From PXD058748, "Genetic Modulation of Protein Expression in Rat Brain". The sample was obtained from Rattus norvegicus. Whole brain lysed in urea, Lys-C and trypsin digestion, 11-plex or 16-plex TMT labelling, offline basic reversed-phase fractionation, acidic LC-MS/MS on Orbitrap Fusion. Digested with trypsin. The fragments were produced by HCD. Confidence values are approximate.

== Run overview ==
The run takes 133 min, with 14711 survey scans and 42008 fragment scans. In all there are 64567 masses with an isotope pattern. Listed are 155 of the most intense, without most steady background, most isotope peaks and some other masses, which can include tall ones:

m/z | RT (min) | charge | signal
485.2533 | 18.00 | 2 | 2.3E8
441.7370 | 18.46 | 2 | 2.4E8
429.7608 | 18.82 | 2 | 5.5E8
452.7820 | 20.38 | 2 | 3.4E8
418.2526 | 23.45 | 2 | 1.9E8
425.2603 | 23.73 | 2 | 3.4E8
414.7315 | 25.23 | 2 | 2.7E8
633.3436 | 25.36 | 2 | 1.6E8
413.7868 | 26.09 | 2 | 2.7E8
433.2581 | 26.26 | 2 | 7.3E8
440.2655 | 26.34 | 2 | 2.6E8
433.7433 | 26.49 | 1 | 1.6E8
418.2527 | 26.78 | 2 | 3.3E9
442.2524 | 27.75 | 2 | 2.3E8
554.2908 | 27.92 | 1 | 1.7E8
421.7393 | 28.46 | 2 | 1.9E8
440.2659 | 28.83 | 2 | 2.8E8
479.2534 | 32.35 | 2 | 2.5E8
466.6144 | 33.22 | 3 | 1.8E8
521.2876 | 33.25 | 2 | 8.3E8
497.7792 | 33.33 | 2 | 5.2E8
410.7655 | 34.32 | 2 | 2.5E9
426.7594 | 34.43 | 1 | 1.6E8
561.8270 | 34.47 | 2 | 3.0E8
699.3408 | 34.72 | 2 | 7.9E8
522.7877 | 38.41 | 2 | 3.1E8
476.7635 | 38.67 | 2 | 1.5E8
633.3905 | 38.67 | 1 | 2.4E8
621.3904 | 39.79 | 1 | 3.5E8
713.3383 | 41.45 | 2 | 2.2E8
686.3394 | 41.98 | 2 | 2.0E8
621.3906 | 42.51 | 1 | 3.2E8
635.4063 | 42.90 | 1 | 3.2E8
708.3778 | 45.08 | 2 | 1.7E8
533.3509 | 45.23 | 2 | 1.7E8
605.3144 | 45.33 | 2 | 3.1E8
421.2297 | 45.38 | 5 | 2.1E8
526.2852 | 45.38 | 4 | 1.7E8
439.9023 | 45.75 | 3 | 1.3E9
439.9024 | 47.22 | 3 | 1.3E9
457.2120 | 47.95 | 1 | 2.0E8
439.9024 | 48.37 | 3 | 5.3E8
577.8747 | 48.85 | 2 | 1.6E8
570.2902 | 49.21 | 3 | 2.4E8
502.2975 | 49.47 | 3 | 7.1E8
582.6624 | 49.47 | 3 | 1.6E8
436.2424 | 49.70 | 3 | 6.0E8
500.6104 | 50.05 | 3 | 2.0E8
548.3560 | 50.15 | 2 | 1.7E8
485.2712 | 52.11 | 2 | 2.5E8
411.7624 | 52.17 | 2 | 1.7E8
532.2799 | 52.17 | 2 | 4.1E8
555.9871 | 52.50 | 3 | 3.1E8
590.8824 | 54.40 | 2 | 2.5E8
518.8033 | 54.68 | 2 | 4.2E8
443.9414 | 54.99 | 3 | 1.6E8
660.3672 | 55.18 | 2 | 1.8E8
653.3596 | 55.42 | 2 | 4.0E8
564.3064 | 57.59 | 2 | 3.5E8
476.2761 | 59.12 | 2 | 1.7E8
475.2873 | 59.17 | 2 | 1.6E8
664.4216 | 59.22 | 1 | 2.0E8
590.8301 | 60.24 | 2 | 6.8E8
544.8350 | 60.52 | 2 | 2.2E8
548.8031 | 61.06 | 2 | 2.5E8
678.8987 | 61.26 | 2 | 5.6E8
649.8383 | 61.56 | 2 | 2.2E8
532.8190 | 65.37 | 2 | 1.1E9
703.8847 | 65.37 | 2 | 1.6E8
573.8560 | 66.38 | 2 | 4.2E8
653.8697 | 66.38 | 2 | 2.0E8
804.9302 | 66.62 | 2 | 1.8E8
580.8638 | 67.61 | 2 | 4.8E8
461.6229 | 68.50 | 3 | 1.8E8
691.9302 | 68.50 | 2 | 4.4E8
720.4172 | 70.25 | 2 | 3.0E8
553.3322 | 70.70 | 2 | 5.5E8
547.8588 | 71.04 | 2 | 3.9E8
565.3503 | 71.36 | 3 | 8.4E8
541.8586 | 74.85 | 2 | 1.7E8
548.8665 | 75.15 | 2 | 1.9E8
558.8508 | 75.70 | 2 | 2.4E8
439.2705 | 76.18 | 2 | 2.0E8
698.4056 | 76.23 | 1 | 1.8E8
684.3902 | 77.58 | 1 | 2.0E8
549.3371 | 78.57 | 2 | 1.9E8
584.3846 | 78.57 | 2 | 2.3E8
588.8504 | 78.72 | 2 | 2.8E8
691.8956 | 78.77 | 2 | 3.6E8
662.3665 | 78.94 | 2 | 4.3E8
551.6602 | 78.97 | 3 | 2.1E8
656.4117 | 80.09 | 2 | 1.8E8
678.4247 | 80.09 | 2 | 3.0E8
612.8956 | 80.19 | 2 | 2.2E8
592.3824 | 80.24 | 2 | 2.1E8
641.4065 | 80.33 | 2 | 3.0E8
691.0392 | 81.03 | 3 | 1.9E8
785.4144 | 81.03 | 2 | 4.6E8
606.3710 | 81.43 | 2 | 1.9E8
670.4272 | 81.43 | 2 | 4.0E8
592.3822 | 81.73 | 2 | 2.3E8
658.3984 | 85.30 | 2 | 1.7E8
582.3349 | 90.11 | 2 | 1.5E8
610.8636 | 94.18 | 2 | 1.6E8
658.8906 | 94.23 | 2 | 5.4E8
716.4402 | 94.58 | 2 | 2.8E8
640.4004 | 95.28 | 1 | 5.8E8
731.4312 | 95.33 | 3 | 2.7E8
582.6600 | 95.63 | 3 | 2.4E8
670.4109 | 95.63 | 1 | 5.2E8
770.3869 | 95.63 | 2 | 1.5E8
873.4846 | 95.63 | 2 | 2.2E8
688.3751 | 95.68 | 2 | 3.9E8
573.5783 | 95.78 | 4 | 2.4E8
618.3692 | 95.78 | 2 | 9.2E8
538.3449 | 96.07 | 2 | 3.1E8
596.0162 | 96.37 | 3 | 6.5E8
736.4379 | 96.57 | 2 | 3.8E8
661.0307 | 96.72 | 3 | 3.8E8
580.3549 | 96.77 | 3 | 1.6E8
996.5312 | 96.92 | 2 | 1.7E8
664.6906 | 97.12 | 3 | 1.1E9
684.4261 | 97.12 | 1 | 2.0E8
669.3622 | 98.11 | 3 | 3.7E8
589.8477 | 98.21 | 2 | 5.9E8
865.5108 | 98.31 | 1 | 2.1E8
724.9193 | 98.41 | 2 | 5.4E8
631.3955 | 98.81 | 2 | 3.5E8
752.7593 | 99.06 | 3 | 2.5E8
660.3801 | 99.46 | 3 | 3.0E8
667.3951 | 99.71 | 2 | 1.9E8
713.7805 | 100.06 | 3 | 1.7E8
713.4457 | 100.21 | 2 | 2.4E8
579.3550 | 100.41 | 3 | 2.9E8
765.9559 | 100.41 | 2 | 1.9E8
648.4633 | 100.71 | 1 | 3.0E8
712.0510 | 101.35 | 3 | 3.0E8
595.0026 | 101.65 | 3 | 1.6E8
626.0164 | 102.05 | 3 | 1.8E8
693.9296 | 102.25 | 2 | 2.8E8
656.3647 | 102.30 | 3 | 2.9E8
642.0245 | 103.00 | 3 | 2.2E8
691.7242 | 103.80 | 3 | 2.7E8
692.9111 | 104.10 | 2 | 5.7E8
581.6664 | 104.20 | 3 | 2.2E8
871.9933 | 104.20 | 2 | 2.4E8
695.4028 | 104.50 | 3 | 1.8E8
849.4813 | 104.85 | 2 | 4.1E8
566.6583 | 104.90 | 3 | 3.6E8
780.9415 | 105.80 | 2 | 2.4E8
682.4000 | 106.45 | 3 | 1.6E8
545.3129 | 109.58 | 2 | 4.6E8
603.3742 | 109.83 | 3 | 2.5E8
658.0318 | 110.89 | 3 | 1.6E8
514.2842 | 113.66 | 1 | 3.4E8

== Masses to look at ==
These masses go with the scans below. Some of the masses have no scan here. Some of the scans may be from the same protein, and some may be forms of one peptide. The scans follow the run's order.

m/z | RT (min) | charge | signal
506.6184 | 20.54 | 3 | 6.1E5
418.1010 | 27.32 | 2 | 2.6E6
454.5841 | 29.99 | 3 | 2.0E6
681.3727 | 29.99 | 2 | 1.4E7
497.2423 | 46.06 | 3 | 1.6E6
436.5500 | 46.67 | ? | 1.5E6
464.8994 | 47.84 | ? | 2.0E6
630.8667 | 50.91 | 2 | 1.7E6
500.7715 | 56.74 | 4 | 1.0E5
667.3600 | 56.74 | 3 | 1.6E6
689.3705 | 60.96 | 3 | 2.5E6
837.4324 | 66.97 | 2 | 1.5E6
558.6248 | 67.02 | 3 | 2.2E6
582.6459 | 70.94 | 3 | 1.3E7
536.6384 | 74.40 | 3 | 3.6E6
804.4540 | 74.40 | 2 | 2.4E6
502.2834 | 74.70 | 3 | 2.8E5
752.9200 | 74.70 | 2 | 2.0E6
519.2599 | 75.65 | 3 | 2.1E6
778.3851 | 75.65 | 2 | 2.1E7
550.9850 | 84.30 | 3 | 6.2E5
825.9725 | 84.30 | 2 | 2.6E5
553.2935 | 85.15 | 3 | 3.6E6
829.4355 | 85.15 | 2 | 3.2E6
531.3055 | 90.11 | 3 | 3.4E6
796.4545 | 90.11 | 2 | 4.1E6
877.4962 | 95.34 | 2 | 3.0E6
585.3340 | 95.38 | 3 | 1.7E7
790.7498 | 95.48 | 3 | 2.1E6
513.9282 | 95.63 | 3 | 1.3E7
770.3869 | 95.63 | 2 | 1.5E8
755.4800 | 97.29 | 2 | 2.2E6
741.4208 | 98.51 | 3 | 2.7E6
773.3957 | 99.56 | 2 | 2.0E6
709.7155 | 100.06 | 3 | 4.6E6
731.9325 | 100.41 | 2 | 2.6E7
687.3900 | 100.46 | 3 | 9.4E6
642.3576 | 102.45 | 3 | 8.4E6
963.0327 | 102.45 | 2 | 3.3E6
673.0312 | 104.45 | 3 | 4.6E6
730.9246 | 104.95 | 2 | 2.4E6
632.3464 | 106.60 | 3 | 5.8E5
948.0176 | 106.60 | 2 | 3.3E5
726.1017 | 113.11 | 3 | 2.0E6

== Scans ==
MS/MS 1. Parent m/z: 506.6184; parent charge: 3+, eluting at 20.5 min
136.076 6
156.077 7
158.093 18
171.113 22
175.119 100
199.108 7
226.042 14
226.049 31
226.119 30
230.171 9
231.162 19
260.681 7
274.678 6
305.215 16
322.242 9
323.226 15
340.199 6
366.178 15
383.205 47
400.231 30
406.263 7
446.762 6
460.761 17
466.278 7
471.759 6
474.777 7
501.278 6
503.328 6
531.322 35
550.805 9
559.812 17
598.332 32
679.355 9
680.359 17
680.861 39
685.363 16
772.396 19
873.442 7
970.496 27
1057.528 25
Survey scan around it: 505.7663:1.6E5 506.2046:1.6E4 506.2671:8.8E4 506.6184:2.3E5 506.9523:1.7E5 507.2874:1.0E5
Assignments: {"175.119": "y1", "400.231": "y3", "501.278": "y4", "598.332": "y5", "685.363": "y6", "772.396": "y7", "873.442": "y8", "970.496": "y9", "1057.528": "y10", "231.162": "b1^2", "274.678": "b2^2", "460.761": "b6^2", "559.812": "b8^2", "158.093": "y1-NH3", "383.205": "y3-NH3", "531.322": "b2-NH3", "550.805": "b8-H2O^2", "171.113": "int. PT-CO", "199.108": "int. PT", "226.119": "int. PQ", "305.215": "intact tag"}
Rank 1: (+304.21)-RSPTSSPTPQR
Estimated confidence: 0.99
Other possibilities: n/a

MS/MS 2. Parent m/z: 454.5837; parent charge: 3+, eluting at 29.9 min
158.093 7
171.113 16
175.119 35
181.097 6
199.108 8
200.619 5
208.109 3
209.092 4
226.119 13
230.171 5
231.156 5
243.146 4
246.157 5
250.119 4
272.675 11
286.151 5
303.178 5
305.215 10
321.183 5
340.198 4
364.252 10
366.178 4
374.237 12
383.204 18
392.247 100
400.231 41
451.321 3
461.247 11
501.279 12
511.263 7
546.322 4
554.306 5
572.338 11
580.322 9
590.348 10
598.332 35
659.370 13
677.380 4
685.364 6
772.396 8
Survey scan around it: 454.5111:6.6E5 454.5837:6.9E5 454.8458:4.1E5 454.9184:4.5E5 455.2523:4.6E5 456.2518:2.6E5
Compared with scan 1, the neutral mass is about 156.10 Da lighter. The peaks in common include that scan's y1, y3, y4, y5, y6 and y7.
Assignments: {"175.119": "y1", "303.178": "y2", "400.231": "y3", "200.619": "y3^2", "501.279": "y4", "598.332": "y5", "685.364": "y6", "772.396": "y7", "392.247": "b1", "590.348": "b3", "677.380": "b4", "158.093": "y1-NH3", "286.151": "y2-NH3", "383.204": "y3-NH3", "580.322": "y5-H2O", "572.338": "b3-H2O", "659.370": "b4-H2O", "364.252": "a1", "171.113": "int. PT-CO", "181.097": "int. PT-H2O", "199.108": "int. PT", "226.119": "int. PQ", "305.215": "intact tag"}
Rank 1: (+304.21)-SPTSSPTPQR
Estimated confidence: 0.99
Other possibilities: n/a

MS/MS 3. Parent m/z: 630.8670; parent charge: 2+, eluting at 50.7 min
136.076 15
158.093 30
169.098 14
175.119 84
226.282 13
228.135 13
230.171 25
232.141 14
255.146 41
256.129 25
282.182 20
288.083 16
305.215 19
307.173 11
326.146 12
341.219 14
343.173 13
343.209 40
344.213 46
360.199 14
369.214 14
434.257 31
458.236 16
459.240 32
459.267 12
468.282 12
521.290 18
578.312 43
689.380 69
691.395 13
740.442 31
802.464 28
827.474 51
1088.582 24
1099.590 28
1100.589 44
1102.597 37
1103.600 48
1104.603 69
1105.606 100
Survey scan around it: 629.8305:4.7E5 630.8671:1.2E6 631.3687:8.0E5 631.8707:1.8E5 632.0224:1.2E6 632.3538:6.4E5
Assignments: {"175.119": "y1", "232.141": "y2", "360.199": "y3", "459.267": "y4", "740.442": "y7", "827.474": "y8", "434.257": "b1", "521.290": "b2", "689.380": "b4", "802.464": "b5", "158.093": "y1-NH3", "343.173": "y3-NH3", "256.129": "int. SPA", "282.182": "int. PAI", "341.219": "int. IVQ", "369.214": "int. SPAI", "305.215": "intact tag"}
Rank 1: (+304.21)-ESPAIVQGR
Estimated confidence: 0.99
Other possibilities: n/a

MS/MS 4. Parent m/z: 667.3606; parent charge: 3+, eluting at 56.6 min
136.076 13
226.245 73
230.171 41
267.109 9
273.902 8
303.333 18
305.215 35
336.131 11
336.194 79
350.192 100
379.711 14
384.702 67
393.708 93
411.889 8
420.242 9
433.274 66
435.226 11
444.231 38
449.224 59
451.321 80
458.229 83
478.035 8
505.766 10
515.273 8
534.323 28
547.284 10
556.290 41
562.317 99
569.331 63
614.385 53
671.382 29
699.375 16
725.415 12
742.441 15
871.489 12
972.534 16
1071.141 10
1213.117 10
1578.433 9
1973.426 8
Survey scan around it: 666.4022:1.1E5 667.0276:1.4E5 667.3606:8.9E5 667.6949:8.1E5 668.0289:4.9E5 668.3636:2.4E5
Assignments: {"451.321": "y1", "614.385": "y2", "742.441": "y3", "871.489": "y4", "972.534": "y5", "433.274": "b1", "562.317": "b2", "699.375": "b3", "350.192": "b3^2", "393.708": "b4^2", "458.229": "b5^2", "725.415": "y3-NH3", "384.702": "b4-H2O^2", "449.224": "b5-H2O^2", "505.766": "b6-H2O^2", "556.290": "b7-H2O^2", "534.323": "a2", "671.382": "a3", "267.109": "int. EH", "136.076": "Y immonium", "305.215": "intact tag"}
Rank 1: (+304.21)-QEHSELTEQYK(+304.21)
Estimated confidence: 0.99
Other possibilities: n/a

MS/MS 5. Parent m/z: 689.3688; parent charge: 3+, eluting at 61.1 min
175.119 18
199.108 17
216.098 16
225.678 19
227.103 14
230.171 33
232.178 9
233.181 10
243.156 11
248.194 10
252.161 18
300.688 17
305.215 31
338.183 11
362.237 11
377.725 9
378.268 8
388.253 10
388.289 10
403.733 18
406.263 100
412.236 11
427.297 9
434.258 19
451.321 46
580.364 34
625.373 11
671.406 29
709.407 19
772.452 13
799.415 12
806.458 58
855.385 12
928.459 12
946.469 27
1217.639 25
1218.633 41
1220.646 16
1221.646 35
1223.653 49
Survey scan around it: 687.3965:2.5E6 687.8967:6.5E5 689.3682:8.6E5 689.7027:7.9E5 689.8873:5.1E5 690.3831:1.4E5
Assignments: {"451.321": "y1", "580.364": "y2", "709.407": "y3", "806.458": "y4", "403.733": "y4^2", "406.263": "b1", "671.406": "b4", "772.452": "b5", "378.268": "a1", "305.215": "intact tag"}
Rank 1: (+304.21)-TPPATSQASDPEEK(+304.21)
Estimated confidence: 0.99
Other possibilities: n/a

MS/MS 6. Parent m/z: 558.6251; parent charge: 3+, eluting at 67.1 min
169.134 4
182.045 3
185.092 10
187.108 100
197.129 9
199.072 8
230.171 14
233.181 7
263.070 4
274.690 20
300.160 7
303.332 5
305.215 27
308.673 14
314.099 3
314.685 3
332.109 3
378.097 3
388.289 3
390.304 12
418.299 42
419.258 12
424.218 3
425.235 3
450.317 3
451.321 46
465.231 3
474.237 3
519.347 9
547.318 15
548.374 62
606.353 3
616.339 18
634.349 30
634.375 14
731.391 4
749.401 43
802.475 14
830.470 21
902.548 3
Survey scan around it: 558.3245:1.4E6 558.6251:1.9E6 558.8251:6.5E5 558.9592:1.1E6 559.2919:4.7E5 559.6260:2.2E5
Assignments: {"451.321": "y1", "548.374": "y2", "274.690": "y2^2", "418.299": "b1", "519.347": "b2", "634.375": "b3", "749.401": "b4", "731.391": "b4-H2O", "390.304": "a1", "263.070": "int. DM(+15.99)", "314.099": "int. TDD-H2O", "332.109": "int. TDD", "378.097": "int. DDM(+15.99)", "305.215": "intact tag"}
Rank 1: (+304.21)-ITDDM(+15.99)DDPK(+304.21)
Estimated confidence: 0.99
Other possibilities: n/a

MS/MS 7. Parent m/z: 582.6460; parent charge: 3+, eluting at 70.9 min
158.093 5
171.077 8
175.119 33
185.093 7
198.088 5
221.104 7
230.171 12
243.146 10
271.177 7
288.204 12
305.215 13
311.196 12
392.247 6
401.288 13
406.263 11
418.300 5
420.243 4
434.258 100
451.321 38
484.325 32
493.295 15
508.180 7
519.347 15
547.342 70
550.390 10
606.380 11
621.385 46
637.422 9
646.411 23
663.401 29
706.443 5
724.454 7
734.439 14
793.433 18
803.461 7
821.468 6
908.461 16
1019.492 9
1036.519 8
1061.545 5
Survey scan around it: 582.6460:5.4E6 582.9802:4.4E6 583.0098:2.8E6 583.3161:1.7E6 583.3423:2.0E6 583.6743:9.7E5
Assignments: {"175.119": "y1", "288.204": "y2", "401.288": "y3", "434.258": "b1", "547.342": "b2", "646.411": "b3", "1061.545": "b7", "158.093": "y1-NH3", "271.177": "y2-NH3", "484.325": "y4-CH4SO", "621.385": "y5-CH4SO", "793.433": "y7-CH4SO", "908.461": "y8-CH4SO", "1036.519": "y9-CH4SO", "406.263": "a1", "519.347": "a2", "305.215": "intact tag"}
Rank 1: (+304.21)-EIVQDGDHM(+15.99)IIR
Estimated confidence: 0.99
Other possibilities: n/a

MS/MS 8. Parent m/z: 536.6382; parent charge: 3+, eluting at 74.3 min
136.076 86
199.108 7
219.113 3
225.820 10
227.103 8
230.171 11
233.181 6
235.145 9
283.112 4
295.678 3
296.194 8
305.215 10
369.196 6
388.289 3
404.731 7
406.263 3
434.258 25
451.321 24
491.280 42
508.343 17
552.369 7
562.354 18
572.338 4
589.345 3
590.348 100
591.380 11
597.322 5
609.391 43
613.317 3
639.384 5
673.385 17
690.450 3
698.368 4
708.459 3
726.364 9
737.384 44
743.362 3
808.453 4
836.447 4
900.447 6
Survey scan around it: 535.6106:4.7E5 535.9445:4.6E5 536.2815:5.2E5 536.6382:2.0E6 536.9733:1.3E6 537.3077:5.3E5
Assignments: {"451.321": "y1", "552.369": "y2", "609.391": "y3", "708.459": "y4", "434.258": "b1", "491.280": "b2", "590.348": "b3", "737.384": "b4", "900.447": "b5", "591.380": "y3-H2O", "296.194": "y3-H2O^2", "690.450": "y4-H2O", "572.338": "b3-H2O", "673.385": "b4-CH4SO", "836.447": "b5-CH4SO", "406.263": "a1", "562.354": "a3", "136.076": "Y immonium", "305.215": "intact tag"}
Rank 1: (+304.21)-EGVM(+15.99)YVGTK(+304.21)
Estimated confidence: 0.99
Other possibilities: n/a

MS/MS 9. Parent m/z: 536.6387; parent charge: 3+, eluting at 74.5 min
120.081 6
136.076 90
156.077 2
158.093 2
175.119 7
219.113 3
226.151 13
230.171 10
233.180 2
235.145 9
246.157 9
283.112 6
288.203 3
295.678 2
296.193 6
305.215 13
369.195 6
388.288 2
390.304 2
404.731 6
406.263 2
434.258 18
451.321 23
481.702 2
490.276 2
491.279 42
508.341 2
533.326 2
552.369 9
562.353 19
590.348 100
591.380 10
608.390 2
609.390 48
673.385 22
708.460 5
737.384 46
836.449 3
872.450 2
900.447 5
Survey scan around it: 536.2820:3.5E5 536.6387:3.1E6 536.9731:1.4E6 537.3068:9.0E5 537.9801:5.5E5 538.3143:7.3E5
The same precursor as scan 8 and at about the same time. The peaks in common include that scan's b2, b3, b4, b5, y1, y2, y3 and y4.
Assignments: {"451.321": "y1", "552.369": "y2", "609.390": "y3", "708.460": "y4", "434.258": "b1", "491.279": "b2", "590.348": "b3", "737.384": "b4", "900.447": "b5", "591.380": "y3-H2O", "296.193": "y3-H2O^2", "673.385": "b4-CH4SO", "836.449": "b5-CH4SO", "406.263": "a1", "562.353": "a3", "872.450": "a5", "136.076": "Y immonium", "305.215": "intact tag"}
Rank 1: (+304.21)-EGVM(+15.99)YVGTK(+304.21)
Estimated confidence: 0.99
Other possibilities: n/a

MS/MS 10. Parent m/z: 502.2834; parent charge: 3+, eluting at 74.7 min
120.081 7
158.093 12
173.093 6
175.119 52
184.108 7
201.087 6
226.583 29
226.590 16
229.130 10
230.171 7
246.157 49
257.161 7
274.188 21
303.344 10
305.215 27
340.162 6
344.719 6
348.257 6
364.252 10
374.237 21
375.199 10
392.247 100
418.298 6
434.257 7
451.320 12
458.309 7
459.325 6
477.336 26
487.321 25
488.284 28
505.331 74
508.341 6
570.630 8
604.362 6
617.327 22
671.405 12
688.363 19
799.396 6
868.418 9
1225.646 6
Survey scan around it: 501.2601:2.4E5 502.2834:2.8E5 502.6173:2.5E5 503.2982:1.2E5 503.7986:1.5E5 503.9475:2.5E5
Assignments: {"175.119": "y1", "246.157": "y2", "375.199": "y3", "488.284": "y4", "617.327": "y5", "688.363": "y6", "392.247": "b1", "505.331": "b2", "158.093": "y1-NH3", "229.130": "y2-NH3", "799.396": "y7-NH3", "487.321": "b2-H2O", "671.405": "b4-H2O", "364.252": "a1", "477.336": "a2", "173.093": "int. AE-CO", "201.087": "int. AE", "305.215": "intact tag"}
Rank 1: (+304.21)-SIPSQAEIEAR
Estimated confidence: 0.99
Other possibilities: n/a

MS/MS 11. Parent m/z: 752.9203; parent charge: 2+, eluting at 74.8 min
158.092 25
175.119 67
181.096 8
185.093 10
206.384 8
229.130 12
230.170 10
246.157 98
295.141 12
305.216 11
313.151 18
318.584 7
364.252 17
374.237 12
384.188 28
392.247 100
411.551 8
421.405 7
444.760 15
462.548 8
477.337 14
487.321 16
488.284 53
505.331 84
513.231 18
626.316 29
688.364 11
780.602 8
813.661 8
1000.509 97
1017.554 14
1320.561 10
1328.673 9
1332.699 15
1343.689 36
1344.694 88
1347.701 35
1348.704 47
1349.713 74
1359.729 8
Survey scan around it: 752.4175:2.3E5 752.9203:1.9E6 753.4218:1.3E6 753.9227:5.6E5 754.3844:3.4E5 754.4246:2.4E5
Same neutral mass as scan 10, at another charge and at about the same time. The peaks in common include that scan's b1, b2, y1, y2, y4 and y6.
Assignments: {"175.119": "y1", "246.157": "y2", "488.284": "y4", "688.364": "y6", "1000.509": "y9", "392.247": "b1", "505.331": "b2", "1017.554": "b7", "158.092": "y1-NH3", "229.130": "y2-NH3", "487.321": "b2-H2O", "364.252": "a1", "477.337": "a2", "185.093": "int. PS", "295.141": "int. PSQ-H2O", "313.151": "int. PSQ", "384.188": "int. PSQA", "513.231": "int. PSQAE", "626.316": "int. PSQAEI", "305.216": "intact tag"}
Rank 1: (+304.21)-SIPSQAEIEAR
Estimated confidence: 0.99
Other possibilities: n/a

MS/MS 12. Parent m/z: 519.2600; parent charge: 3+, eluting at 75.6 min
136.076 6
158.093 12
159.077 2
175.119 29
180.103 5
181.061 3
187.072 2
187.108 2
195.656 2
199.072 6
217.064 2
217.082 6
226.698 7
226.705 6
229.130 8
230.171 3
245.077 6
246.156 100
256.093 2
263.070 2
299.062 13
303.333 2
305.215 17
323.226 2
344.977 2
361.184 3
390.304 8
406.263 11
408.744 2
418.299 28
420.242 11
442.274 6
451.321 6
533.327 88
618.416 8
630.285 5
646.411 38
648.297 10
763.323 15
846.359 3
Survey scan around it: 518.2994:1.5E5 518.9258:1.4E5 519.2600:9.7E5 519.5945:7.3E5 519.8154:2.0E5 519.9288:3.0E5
Assignments: {"175.119": "y1", "246.156": "y2", "361.184": "y3", "648.297": "y6", "763.323": "y7", "418.299": "b1", "533.327": "b2", "646.411": "b3", "158.093": "y1-NH3", "229.130": "y2-NH3", "630.285": "y6-H2O", "846.359": "y8-CH4SO", "390.304": "a1", "618.416": "a3", "159.077": "int. GT", "187.072": "int. EG", "199.072": "int. TD-H2O", "217.082": "int. TD", "245.077": "int. DE", "263.070": "int. M(+15.99)D", "305.215": "intact tag"}
Rank 1: (+304.21)-LDLM(+15.99)DEGTDAR
Estimated confidence: 0.99
Other possibilities: n/a

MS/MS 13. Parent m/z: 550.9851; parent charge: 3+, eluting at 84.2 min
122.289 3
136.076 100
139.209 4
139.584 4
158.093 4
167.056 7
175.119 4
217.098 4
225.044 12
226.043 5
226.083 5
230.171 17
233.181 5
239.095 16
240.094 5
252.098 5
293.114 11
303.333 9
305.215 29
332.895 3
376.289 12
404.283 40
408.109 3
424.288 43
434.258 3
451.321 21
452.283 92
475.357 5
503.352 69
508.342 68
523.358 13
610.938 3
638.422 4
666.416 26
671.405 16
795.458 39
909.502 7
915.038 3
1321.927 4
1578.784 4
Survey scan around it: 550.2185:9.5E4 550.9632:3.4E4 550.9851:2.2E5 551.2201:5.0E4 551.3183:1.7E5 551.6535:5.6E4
Assignments: {"451.321": "y1", "508.342": "y2", "671.405": "y3", "404.283": "b1", "503.352": "b2", "666.416": "b3", "795.458": "b4", "909.502": "b5", "376.289": "a1", "475.357": "a2", "638.422": "a3", "293.114": "int. YE", "136.076": "Y immonium", "305.215": "intact tag"}
Rank 1: (+304.21)-VVYENAYGK(+304.21)
Estimated confidence: 0.99
Other possibilities: n/a

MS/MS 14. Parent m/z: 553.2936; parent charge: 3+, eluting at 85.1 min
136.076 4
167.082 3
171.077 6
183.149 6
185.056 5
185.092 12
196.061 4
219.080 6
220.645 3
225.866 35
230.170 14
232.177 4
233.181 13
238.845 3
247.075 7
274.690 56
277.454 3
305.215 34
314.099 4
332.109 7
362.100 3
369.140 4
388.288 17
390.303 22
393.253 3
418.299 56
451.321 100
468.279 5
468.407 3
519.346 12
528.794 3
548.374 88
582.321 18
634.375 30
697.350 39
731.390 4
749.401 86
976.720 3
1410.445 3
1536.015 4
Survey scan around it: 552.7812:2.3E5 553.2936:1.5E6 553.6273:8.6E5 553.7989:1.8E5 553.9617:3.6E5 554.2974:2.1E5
Compared with scan 6, the neutral mass is about 15.99 Da lighter. Shared peaks include that scan's b1, b2, b3, b4, y1, y2 and y2^2.
Assignments: {"451.321": "y1", "548.374": "y2", "274.690": "y2^2", "418.299": "b1", "519.346": "b2", "634.375": "b3", "749.401": "b4", "731.390": "b4-H2O", "390.303": "a1", "219.080": "int. DM-CO", "247.075": "int. DM", "314.099": "int. TDD-H2O", "332.109": "int. TDD", "362.100": "int. DDM", "305.215": "intact tag"}
Rank 1: (+304.21)-ITDDMDDPK(+304.21)
Estimated confidence: 0.99
Other possibilities: n/a

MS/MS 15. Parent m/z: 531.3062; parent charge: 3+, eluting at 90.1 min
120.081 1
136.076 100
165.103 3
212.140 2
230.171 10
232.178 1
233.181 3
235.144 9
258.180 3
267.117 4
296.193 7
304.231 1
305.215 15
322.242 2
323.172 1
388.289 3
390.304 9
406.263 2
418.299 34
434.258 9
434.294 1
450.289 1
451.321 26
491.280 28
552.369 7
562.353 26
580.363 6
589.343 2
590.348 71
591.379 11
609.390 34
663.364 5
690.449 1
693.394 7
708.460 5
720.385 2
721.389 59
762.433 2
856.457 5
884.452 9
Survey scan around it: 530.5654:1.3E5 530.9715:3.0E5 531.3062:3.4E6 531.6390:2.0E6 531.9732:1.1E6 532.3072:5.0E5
Relative to scan 8, this peptide measures about 16.00 Da lighter. Recurring here: scan 8's b1, b2, b3, y1, y2, y3 and y4. Moved by the same mass: scan 8's b4 to 721.389, b5 to 884.452.
Assignments: {"451.321": "y1", "552.369": "y2", "609.390": "y3", "708.460": "y4", "434.258": "b1", "491.280": "b2", "590.348": "b3", "721.389": "b4", "884.452": "b5", "434.294": "y1-NH3", "591.379": "y3-H2O", "296.193": "y3-H2O^2", "690.449": "y4-H2O", "406.263": "a1", "562.353": "a3", "693.394": "a4", "856.457": "a5", "136.076": "Y immonium", "305.215": "intact tag"}
Rank 1: (+304.21)-EGVMYVGTK(+304.21)
Estimated confidence: 0.99
Other possibilities: n/a

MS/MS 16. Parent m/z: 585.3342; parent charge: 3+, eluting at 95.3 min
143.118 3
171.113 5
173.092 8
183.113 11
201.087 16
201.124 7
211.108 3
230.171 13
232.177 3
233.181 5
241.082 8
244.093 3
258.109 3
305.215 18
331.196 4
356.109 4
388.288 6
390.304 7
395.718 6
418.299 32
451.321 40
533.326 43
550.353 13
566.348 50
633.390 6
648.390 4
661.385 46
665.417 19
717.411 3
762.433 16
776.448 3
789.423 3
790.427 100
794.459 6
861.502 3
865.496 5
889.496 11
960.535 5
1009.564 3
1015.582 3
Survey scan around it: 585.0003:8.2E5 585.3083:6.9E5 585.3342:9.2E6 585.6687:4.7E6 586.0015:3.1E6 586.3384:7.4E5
Assignments: {"451.321": "y1", "566.348": "y2", "665.417": "y3", "794.459": "y4", "865.496": "y5", "418.299": "b1", "533.326": "b2", "661.385": "b3", "790.427": "b4", "889.496": "b5", "960.535": "b6", "648.390": "y3-NH3", "776.448": "y4-H2O", "390.304": "a1", "633.390": "a3", "762.433": "a4", "861.502": "a5", "143.118": "int. VA-CO", "171.113": "int. VA", "173.092": "int. AE-CO", "201.087": "int. AE", "244.093": "int. DQ", "258.109": "int. QE", "305.215": "intact tag"}
Rank 1: (+304.21)-LDQEVAEVDK(+304.21)
Estimated confidence: 0.99
Other possibilities: n/a

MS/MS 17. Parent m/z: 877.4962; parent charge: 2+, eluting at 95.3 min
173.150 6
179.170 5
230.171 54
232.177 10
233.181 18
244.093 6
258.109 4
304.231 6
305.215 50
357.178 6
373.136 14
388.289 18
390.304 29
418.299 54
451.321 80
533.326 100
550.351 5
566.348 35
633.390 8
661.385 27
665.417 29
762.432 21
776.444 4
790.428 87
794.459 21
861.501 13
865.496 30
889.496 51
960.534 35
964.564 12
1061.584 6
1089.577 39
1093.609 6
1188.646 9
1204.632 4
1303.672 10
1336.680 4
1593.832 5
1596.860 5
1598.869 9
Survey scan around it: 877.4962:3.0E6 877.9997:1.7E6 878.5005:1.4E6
The same neutral mass as scan 16, in a different charge state and at about the same time. The peaks in common include scan 16's b4, b5, b6, y1, y2, y3, y4 and y5.
Assignments: {"451.321": "y1", "566.348": "y2", "665.417": "y3", "794.459": "y4", "865.496": "y5", "964.564": "y6", "1093.609": "y7", "418.299": "b1", "533.326": "b2", "661.385": "b3", "790.428": "b4", "889.496": "b5", "960.534": "b6", "1089.577": "b7", "1188.646": "b8", "1303.672": "b9", "776.444": "y4-H2O", "1204.632": "y8-NH3", "390.304": "a1", "633.390": "a3", "762.432": "a4", "861.501": "a5", "1061.584": "a7", "244.093": "int. DQ", "258.109": "int. QE", "357.178": "int. QEV", "373.136": "int. DQE", "305.215": "intact tag"}
Rank 1: (+304.21)-LDQEVAEVDK(+304.21)
Estimated confidence: 0.99
Other possibilities: n/a

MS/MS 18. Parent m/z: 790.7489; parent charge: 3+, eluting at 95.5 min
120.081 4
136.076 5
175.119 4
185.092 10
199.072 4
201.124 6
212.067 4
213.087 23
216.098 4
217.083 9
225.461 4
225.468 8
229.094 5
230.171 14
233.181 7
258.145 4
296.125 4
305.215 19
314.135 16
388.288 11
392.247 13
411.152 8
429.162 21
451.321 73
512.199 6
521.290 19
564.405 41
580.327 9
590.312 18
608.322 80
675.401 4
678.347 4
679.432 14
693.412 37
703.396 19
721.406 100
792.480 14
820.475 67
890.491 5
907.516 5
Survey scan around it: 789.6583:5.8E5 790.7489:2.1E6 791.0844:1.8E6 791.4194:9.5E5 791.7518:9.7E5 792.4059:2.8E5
Assignments: {"451.321": "y1", "564.405": "y2", "679.432": "y3", "907.516": "y5", "392.247": "b1", "521.290": "b2", "608.322": "b3", "721.406": "b4", "820.475": "b5", "890.491": "y5-NH3", "590.312": "b3-H2O", "703.396": "b4-H2O", "580.327": "a3", "693.412": "a4", "792.480": "a5", "185.092": "int. PD-CO", "199.072": "int. ES-H2O", "201.124": "int. SL", "213.087": "int. PD", "216.098": "int. TN", "217.083": "int. ES", "229.094": "int. NN", "296.125": "int. PDT-H2O", "314.135": "int. PDT", "429.162": "int. PDTD", "305.215": "intact tag"}
Rank 1: (+304.21)-SESLVPDTDTNNNDLK(+304.21)
Estimated confidence: 0.99
Other possibilities: n/a

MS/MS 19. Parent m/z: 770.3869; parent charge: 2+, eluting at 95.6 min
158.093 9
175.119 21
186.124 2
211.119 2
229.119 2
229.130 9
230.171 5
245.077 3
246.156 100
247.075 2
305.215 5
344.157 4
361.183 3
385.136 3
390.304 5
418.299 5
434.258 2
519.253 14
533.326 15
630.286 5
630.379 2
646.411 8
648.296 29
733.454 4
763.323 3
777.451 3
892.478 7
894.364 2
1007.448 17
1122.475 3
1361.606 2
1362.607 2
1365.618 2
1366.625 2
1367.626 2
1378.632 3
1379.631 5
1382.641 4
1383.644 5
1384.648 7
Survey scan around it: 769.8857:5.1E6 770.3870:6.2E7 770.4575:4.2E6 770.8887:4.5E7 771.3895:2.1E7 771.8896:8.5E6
Compared with scan 12, the neutral mass is about 16.00 Da lighter. Recurring here: scan 12's b1, b2, b3, y1, y2, y3, y6 and y7.
Assignments: {"175.119": "y1", "246.156": "y2", "361.183": "y3", "519.253": "y5", "648.296": "y6", "763.323": "y7", "894.364": "y8", "1007.448": "y9", "1122.475": "y10", "418.299": "b1", "533.326": "b2", "646.411": "b3", "777.451": "b4", "892.478": "b5", "158.093": "y1-NH3", "229.130": "y2-NH3", "344.157": "y3-NH3", "630.286": "y6-H2O", "390.304": "a1", "229.119": "int. DL", "245.077": "int. DE", "247.075": "int. MD", "305.215": "intact tag"}
Rank 1: (+304.21)-LDLMDEGTDAR
Estimated confidence: 0.99
Other possibilities: n/a

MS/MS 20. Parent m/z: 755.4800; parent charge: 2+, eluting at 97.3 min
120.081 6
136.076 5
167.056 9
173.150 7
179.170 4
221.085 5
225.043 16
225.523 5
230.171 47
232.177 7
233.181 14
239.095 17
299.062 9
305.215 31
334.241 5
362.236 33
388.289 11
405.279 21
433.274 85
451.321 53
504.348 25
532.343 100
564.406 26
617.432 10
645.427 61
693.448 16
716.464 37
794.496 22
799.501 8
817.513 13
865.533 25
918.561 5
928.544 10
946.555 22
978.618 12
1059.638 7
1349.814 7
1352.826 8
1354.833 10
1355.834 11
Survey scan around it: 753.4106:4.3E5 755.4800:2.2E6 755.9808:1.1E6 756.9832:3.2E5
Assignments: {"451.321": "y1", "564.406": "y2", "693.448": "y3", "794.496": "y4", "865.533": "y5", "978.618": "y6", "362.236": "b1", "433.274": "b2", "532.343": "b3", "645.427": "b4", "716.464": "b5", "817.513": "b6", "946.555": "b7", "1059.638": "b8", "799.501": "b6-H2O", "928.544": "b7-H2O", "334.241": "a1", "405.279": "a2", "504.348": "a3", "617.432": "a4", "918.561": "a7", "305.215": "intact tag"}
Rank 1: (+304.21)-GAVIATELK(+304.21)
Estimated confidence: 0.99
Other possibilities: n/a

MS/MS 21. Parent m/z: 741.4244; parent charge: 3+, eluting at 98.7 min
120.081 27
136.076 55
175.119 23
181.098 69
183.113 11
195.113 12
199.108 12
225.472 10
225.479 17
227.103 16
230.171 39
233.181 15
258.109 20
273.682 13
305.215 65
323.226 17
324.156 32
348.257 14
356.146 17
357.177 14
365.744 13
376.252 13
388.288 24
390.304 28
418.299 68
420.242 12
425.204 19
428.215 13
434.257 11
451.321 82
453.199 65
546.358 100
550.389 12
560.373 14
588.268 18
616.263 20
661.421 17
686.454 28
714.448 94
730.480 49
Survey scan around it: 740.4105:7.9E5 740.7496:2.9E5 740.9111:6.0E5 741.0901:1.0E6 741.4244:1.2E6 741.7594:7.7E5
Assignments: {"451.321": "y1", "550.389": "y2", "418.299": "b1", "546.358": "b2", "714.448": "b4", "730.480": "y4-CH4SO", "390.304": "a1", "686.454": "a4", "324.156": "int. PPE", "356.146": "int. PEE", "453.199": "int. PPEE", "616.263": "int. PPEEY", "136.076": "Y immonium", "305.215": "intact tag"}
Rank 1: (+304.21)-IQPAPPEEYVPM(+15.99)VK(+304.21)
Estimated confidence: 0.90
Other possibilities: n/a

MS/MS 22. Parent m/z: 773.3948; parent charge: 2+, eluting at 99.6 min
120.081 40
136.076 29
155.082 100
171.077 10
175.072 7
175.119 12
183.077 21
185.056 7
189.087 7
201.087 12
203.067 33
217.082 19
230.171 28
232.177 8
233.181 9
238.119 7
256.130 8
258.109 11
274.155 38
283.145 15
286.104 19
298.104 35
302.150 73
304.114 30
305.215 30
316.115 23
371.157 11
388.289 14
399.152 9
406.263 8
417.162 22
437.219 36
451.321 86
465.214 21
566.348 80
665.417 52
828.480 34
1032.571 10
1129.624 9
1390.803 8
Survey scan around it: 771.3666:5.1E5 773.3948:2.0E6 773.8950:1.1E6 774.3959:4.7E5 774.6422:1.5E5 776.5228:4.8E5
Assignments: {"451.321": "y1", "566.348": "y2", "665.417": "y3", "828.480": "y4", "1032.571": "y6", "1129.624": "y7", "201.087": "b2", "316.115": "b3", "417.162": "b4", "183.077": "b2-H2O", "298.104": "b3-H2O", "399.152": "b4-H2O", "155.082": "int. PG", "175.072": "int. SD-CO", "185.056": "int. SD-H2O", "189.087": "int. DT-CO", "203.067": "int. SD", "217.082": "int. DT", "238.119": "int. TPG-H2O", "256.130": "int. TPG", "286.104": "int. SDT-H2O", "302.150": "int. PGF", "304.114": "int. SDT", "371.157": "int. DTPG", "465.214": "int. PGFY", "120.081": "F immonium", "136.076": "Y immonium", "305.215": "intact tag"}
Rank 1: (+42.01)-ASDTPGFYVDK(+304.21)
Estimated confidence: 0.99
Other possibilities: n/a

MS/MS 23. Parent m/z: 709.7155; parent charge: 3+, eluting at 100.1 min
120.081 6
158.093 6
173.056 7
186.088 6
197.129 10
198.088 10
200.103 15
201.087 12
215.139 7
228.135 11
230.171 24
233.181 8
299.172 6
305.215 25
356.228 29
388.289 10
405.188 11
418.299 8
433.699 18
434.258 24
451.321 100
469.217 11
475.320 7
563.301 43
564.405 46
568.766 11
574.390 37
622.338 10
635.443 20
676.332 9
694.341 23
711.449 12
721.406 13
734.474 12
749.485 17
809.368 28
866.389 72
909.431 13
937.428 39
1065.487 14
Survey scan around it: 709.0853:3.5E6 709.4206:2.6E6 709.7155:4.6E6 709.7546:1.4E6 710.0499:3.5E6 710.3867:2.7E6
Assignments: {"451.321": "y1", "564.405": "y2", "635.443": "y3", "749.485": "y4", "434.258": "b1", "563.301": "b2", "694.341": "b3", "809.368": "b4", "866.389": "b5", "937.428": "b6", "1065.487": "b7", "676.332": "b3-H2O", "909.431": "a6", "158.093": "int. NA-CO", "173.056": "int. DG", "186.088": "int. NA", "200.103": "int. AQ", "201.087": "int. AE", "228.135": "int. LN", "299.172": "int. LNA", "305.215": "intact tag"}
Rank 1: (+304.21)-EEMDGAQAELNALK(+304.21)
Estimated confidence: 0.99
Other possibilities: n/a

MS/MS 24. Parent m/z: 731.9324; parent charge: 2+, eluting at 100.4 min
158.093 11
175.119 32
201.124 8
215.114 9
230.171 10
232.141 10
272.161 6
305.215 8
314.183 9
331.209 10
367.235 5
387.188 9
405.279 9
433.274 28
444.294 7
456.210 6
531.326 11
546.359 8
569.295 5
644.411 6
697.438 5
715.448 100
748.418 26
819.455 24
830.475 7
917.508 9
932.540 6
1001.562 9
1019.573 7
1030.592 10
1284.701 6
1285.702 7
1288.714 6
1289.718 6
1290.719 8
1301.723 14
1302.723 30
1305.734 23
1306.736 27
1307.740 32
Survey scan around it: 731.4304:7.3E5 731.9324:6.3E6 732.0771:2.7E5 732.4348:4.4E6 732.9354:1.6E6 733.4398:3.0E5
Assignments: {"175.119": "y1", "232.141": "y2", "331.209": "y3", "444.294": "y4", "531.326": "y5", "644.411": "y6", "715.448": "y7", "830.475": "y8", "917.508": "y9", "1030.592": "y10", "433.274": "b1", "546.359": "b2", "748.418": "b4", "819.455": "b5", "932.540": "b6", "1019.573": "b7", "158.093": "y1-NH3", "215.114": "y2-NH3", "314.183": "y3-NH3", "697.438": "y7-H2O", "1001.562": "b7-H2O", "405.279": "a1", "201.124": "int. LS", "272.161": "int. AIS", "387.188": "int. LSDA", "305.215": "intact tag"}
Rank 1: (+304.21)-QLSDAISIVGR
Estimated confidence: 0.99
Other possibilities: n/a

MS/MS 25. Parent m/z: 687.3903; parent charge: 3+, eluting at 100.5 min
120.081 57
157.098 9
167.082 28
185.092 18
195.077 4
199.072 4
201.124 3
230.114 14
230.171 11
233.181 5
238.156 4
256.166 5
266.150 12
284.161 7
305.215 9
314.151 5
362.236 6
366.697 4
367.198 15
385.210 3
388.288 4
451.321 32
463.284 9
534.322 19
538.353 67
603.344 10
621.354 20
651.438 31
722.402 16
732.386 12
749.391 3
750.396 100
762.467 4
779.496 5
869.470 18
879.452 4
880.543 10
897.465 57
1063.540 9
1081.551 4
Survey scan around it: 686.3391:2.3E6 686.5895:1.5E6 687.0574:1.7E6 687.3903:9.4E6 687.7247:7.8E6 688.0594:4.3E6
Assignments: {"451.321": "y1", "538.353": "y2", "651.438": "y3", "779.496": "y4", "880.543": "y5", "362.236": "b1", "463.284": "b2", "534.322": "b3", "621.354": "b4", "750.396": "b5", "897.465": "b6", "1081.551": "b8", "762.467": "y4-NH3", "603.344": "b4-H2O", "732.386": "b5-H2O", "879.452": "b6-H2O", "1063.540": "b8-H2O", "722.402": "a5", "869.470": "a6", "157.098": "int. PS-CO", "167.082": "int. PS-H2O", "185.092": "int. PS", "201.124": "int. VT", "230.114": "int. TQ", "266.150": "int. PSV-H2O", "284.161": "int. PSV", "385.210": "int. PSVT", "120.081": "F immonium", "305.215": "intact tag"}
Rank 1: (+304.21)-GTASEFPSVTQLSK(+304.21)
Estimated confidence: 0.99
Other possibilities: n/a

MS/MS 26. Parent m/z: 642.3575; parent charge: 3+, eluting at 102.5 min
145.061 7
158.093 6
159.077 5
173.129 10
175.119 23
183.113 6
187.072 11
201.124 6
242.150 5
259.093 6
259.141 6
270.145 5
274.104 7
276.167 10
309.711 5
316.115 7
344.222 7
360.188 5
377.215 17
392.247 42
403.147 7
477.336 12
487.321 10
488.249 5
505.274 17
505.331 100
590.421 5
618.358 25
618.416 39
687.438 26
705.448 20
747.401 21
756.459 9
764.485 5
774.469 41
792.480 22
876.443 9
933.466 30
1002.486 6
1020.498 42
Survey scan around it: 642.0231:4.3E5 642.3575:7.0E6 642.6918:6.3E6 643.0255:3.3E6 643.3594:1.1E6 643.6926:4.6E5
Assignments: {"175.119": "y1", "276.167": "y2", "377.215": "y3", "505.274": "y4", "618.358": "y5", "747.401": "y6", "876.443": "y7", "933.466": "y8", "1020.498": "y9", "392.247": "b1", "505.331": "b2", "618.416": "b3", "705.448": "b4", "792.480": "b5", "158.093": "y1-NH3", "259.141": "y2-NH3", "360.188": "y3-NH3", "488.249": "y4-NH3", "1002.486": "y9-H2O", "487.321": "b2-H2O", "687.438": "b4-H2O", "774.469": "b5-H2O", "477.336": "a2", "590.421": "a3", "764.485": "a5", "145.061": "int. SG", "159.077": "int. GE-CO", "173.129": "int. LS-CO", "183.113": "int. LS-H2O", "187.072": "int. GE", "201.124": "int. LS", "242.150": "int. LQ", "259.093": "int. EE", "274.104": "int. SGE", "316.115": "int. GEE", "403.147": "int. SGEE"}
Rank 1: (+304.21)-SILSSLSGEELQTTR
Estimated confidence: 0.99
Other possibilities: n/a

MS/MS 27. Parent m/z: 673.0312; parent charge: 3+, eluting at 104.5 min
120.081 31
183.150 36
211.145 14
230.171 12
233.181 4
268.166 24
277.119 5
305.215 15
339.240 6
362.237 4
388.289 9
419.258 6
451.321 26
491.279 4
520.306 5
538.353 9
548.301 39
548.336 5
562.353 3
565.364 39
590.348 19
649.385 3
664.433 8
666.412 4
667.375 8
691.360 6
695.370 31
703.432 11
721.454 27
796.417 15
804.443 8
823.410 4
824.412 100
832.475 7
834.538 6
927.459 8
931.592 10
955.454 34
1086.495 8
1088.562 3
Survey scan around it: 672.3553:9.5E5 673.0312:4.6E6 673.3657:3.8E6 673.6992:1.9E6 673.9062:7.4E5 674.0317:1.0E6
Assignments: {"451.321": "y1", "565.364": "y2", "664.433": "y3", "721.454": "y4", "834.538": "y5", "931.592": "y6", "362.237": "b1", "419.258": "b2", "548.301": "b3", "695.370": "b4", "824.412": "b5", "955.454": "b6", "1086.495": "b7", "548.336": "y2-NH3", "520.306": "a3", "667.375": "a4", "796.417": "a5", "927.459": "a6", "183.150": "int. PL-CO", "211.145": "int. PL", "268.166": "int. PLG", "277.119": "int. EF", "120.081": "F immonium", "305.215": "intact tag"}
Rank 1: (+304.21)-GGEFEMMPLGVNK(+304.21)
Estimated confidence: 0.99
Other possibilities: n/a

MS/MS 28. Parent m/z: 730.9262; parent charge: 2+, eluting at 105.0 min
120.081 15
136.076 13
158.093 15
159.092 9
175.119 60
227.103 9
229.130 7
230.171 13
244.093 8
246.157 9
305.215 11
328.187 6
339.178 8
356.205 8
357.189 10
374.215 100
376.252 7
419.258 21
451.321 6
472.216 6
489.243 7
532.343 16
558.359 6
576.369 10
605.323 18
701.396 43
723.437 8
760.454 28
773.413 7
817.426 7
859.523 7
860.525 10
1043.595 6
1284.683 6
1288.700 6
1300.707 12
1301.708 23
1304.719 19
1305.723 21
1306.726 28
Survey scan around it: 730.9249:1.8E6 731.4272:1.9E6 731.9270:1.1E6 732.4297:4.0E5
Assignments: {"175.119": "y1", "246.157": "y2", "374.215": "y3", "489.243": "y4", "701.396": "y6", "419.258": "b1", "532.343": "b2", "760.454": "b4", "859.523": "b5", "158.093": "y1-NH3", "229.130": "y2-NH3", "356.205": "y3-H2O", "357.189": "y3-NH3", "472.216": "y4-NH3", "244.093": "int. DQ", "328.187": "int. LDV", "305.215": "intact tag"}
Rank 1: (+304.21)-NLLDVIDQAR
Estimated confidence: 0.99
Other possibilities: n/a

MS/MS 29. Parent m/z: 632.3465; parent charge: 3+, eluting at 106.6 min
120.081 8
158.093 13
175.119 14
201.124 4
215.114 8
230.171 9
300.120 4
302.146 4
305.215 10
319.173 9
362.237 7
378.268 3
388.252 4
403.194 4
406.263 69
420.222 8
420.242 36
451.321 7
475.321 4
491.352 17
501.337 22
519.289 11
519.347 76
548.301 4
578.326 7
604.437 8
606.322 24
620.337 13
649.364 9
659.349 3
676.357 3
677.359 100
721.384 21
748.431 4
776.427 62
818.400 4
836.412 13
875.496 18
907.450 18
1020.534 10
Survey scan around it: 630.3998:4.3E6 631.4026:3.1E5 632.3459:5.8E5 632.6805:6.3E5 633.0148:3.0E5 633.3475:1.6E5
Assignments: {"175.119": "y1", "319.173": "y3", "420.222": "y4", "519.289": "y5", "620.337": "y6", "721.384": "y7", "836.412": "y8", "907.450": "y9", "1020.534": "y10", "420.242": "b1", "606.322": "b2", "677.359": "b3", "776.427": "b4", "875.496": "b5", "158.093": "y1-NH3", "215.114": "y2-NH3", "302.146": "y3-NH3", "403.194": "y4-NH3", "818.400": "y8-H2O", "659.349": "b3-H2O", "578.326": "a2", "649.364": "a3", "748.431": "a4", "201.124": "int. TV", "305.215": "intact tag"}
Rank 1: (+304.21)-DWAVVLADTTVTSGR
Estimated confidence: 0.99
Other possibilities: n/a

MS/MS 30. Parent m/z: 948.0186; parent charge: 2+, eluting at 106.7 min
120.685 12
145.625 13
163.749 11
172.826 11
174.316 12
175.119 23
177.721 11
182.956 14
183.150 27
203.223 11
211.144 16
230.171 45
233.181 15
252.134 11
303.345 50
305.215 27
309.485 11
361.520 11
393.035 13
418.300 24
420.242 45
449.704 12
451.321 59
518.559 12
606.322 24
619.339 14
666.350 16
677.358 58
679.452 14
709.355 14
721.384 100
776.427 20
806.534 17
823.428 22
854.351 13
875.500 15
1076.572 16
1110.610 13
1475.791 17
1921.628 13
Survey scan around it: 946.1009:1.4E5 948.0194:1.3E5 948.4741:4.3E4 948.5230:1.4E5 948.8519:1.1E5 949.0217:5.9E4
The same neutral mass as scan 29, at another charge and at about the same time. The peaks in common include that scan's b1, b2, b3, b4, b5, y1 and y7.
Assignments: {"175.119": "y1", "721.384": "y7", "420.242": "b1", "606.322": "b2", "677.358": "b3", "776.427": "b4", "875.500": "b5", "305.215": "intact tag"}
Rank 1: (+304.21)-DWAVVLADTTVTSGR
Estimated confidence: 0.99
Other possibilities: n/a

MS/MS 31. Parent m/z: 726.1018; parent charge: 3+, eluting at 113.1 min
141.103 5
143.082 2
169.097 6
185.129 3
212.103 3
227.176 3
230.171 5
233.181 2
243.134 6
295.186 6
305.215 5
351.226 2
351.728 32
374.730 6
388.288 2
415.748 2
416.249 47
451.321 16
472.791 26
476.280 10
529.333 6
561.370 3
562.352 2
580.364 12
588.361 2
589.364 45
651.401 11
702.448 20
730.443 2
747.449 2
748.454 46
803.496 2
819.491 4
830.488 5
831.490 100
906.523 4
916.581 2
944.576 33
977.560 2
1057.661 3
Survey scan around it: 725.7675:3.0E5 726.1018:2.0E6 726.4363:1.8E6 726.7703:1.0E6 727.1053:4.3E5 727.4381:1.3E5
Assignments: {"451.321": "y1", "580.364": "y2", "651.401": "y3", "748.454": "y4", "374.730": "y4^2", "819.491": "y5", "906.523": "y6", "977.560": "y7", "476.280": "b2", "589.364": "b3", "702.448": "b4", "831.490": "b5", "944.576": "b6", "1057.661": "b7", "562.352": "y2-H2O", "730.443": "y4-H2O", "561.370": "a3", "803.496": "a5", "916.581": "a6", "141.103": "int. AP-CO", "143.082": "int. AA", "169.097": "int. AP", "185.129": "int. LA", "227.176": "int. LL", "243.134": "int. LE", "305.215": "intact tag"}
Rank 1: (+304.21)-GNLLELLAAASAPAEK(+304.21)
Estimated confidence: 0.99
Other possibilities: n/a

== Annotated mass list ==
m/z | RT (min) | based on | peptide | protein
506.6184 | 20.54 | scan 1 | (+304.21)-RSPTSSPTPQR | Dnm1
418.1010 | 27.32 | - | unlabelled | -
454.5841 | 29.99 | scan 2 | (+304.21)-SPTSSPTPQR | Dnm1
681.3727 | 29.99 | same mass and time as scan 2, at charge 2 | (+304.21)-SPTSSPTPQR | Dnm1
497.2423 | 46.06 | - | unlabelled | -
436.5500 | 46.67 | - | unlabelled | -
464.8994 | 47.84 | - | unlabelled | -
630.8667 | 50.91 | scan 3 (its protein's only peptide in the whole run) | (+304.21)-ESPAIVQGR | Hars2 (rests on one peptide)
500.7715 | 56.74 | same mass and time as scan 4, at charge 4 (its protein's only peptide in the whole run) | (+304.21)-QEHSELTEQYK(+304.21) | Calcoco1 (rests on one peptide)
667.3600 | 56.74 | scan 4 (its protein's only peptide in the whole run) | (+304.21)-QEHSELTEQYK(+304.21) | Calcoco1 (rests on one peptide)
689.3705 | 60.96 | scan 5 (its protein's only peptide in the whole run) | (+304.21)-TPPATSQASDPEEK(+304.21) | Pcp4l1 (rests on one peptide)
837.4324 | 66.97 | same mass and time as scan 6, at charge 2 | (+304.21)-ITDDM(+15.99)DDPK(+304.21) | Impact
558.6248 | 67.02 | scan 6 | (+304.21)-ITDDM(+15.99)DDPK(+304.21) | Impact
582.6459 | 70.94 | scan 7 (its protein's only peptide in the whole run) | (+304.21)-EIVQDGDHM(+15.99)IIR | Rbp1 (rests on one peptide)
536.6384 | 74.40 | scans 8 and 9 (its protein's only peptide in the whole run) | (+304.21)-EGVM(+15.99)YVGTK(+304.21) | Sncg (rests on one peptide)
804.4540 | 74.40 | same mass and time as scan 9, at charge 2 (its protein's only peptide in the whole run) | (+304.21)-EGVM(+15.99)YVGTK(+304.21) | Sncg (rests on one peptide)
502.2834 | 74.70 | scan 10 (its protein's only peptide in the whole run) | (+304.21)-SIPSQAEIEAR | Zfyve19 (rests on one peptide)
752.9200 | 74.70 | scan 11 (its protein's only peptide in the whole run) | (+304.21)-SIPSQAEIEAR | Zfyve19 (rests on one peptide)
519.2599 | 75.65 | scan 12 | (+304.21)-LDLM(+15.99)DEGTDAR | Dnm1 (or a close relative)
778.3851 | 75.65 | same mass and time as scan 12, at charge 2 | (+304.21)-LDLM(+15.99)DEGTDAR | Dnm1 (or a close relative)
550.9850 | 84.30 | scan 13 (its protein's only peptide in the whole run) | (+304.21)-VVYENAYGK(+304.21) | Txnrd1 (rests on one peptide)
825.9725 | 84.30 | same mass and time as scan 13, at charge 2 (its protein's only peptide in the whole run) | (+304.21)-VVYENAYGK(+304.21) | Txnrd1 (rests on one peptide)
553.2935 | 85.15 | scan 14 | (+304.21)-ITDDMDDPK(+304.21) | Impact
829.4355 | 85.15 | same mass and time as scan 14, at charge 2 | (+304.21)-ITDDMDDPK(+304.21) | Impact
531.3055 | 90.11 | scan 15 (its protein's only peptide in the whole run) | (+304.21)-EGVMYVGTK(+304.21) | Sncg (rests on one peptide)
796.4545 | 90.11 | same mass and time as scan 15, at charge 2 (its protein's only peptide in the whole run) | (+304.21)-EGVMYVGTK(+304.21) | Sncg (rests on one peptide)
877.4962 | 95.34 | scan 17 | (+304.21)-LDQEVAEVDK(+304.21) | Tsg101
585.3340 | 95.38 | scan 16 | (+304.21)-LDQEVAEVDK(+304.21) | Tsg101
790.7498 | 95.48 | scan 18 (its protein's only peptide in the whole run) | (+304.21)-SESLVPDTDTNNNDLK(+304.21) | Jcad (rests on one peptide)
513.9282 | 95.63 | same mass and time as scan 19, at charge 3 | (+304.21)-LDLMDEGTDAR | Dnm1 (or a close relative)
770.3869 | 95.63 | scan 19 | (+304.21)-LDLMDEGTDAR | Dnm1 (or a close relative)
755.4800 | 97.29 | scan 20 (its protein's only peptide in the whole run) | (+304.21)-GAVIATELK(+304.21) | Eif3d (rests on one peptide)
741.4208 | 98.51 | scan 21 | (+304.21)-IQPAPPEEYVPM(+15.99)VK(+304.21) | Ptk2
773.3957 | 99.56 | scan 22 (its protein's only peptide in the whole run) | (+42.01)-ASDTPGFYVDK(+304.21) | Eif2ak2 (rests on one peptide)
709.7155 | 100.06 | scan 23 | (+304.21)-EEMDGAQAELNALK(+304.21) | Tsg101
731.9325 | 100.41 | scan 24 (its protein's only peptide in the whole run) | (+304.21)-QLSDAISIVGR | Cse1l (rests on one peptide)
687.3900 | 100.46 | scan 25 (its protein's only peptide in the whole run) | (+304.21)-GTASEFPSVTQLSK(+304.21) | Ncoa7 (rests on one peptide)
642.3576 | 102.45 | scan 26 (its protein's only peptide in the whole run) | (+304.21)-SILSSLSGEELQTTR | Fam114a2 (rests on one peptide)
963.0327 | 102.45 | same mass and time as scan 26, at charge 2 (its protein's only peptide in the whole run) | (+304.21)-SILSSLSGEELQTTR | Fam114a2 (rests on one peptide)
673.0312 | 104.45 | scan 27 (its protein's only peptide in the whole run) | (+304.21)-GGEFEMMPLGVNK(+304.21) | Mug1 (rests on one peptide)
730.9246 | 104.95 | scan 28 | (+304.21)-NLLDVIDQAR | Ptk2
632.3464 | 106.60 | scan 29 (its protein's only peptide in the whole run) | (+304.21)-DWAVVLADTTVTSGR | Spryd4 (rests on one peptide)
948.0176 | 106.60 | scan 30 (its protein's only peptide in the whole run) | (+304.21)-DWAVVLADTTVTSGR | Spryd4 (rests on one peptide)
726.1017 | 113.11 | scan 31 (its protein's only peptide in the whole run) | (+304.21)-GNLLELLAAASAPAEK(+304.21) | Vwa1 (rests on one peptide)

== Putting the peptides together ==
- Scans 1, 2, 12 and 19: 3 peptides of Dynamin-1 (Dnm1, P21575). These scans cover residues 207-217 and 773-783 of its 864 residues. 1 of the peptides could also come from a close relative.
- Scans 16, 17 and 23: 2 peptides of Tumor susceptibility gene 101 protein (Tsg101, Q6IRE4). These scans cover residues 245-258 and 278-287 of its 391 residues.
- Scans 21 and 28: 2 peptides of Focal adhesion kinase 1 (Ptk2, O35346). These scans cover residues 945-958 and 1036-1045 of its 1055 residues.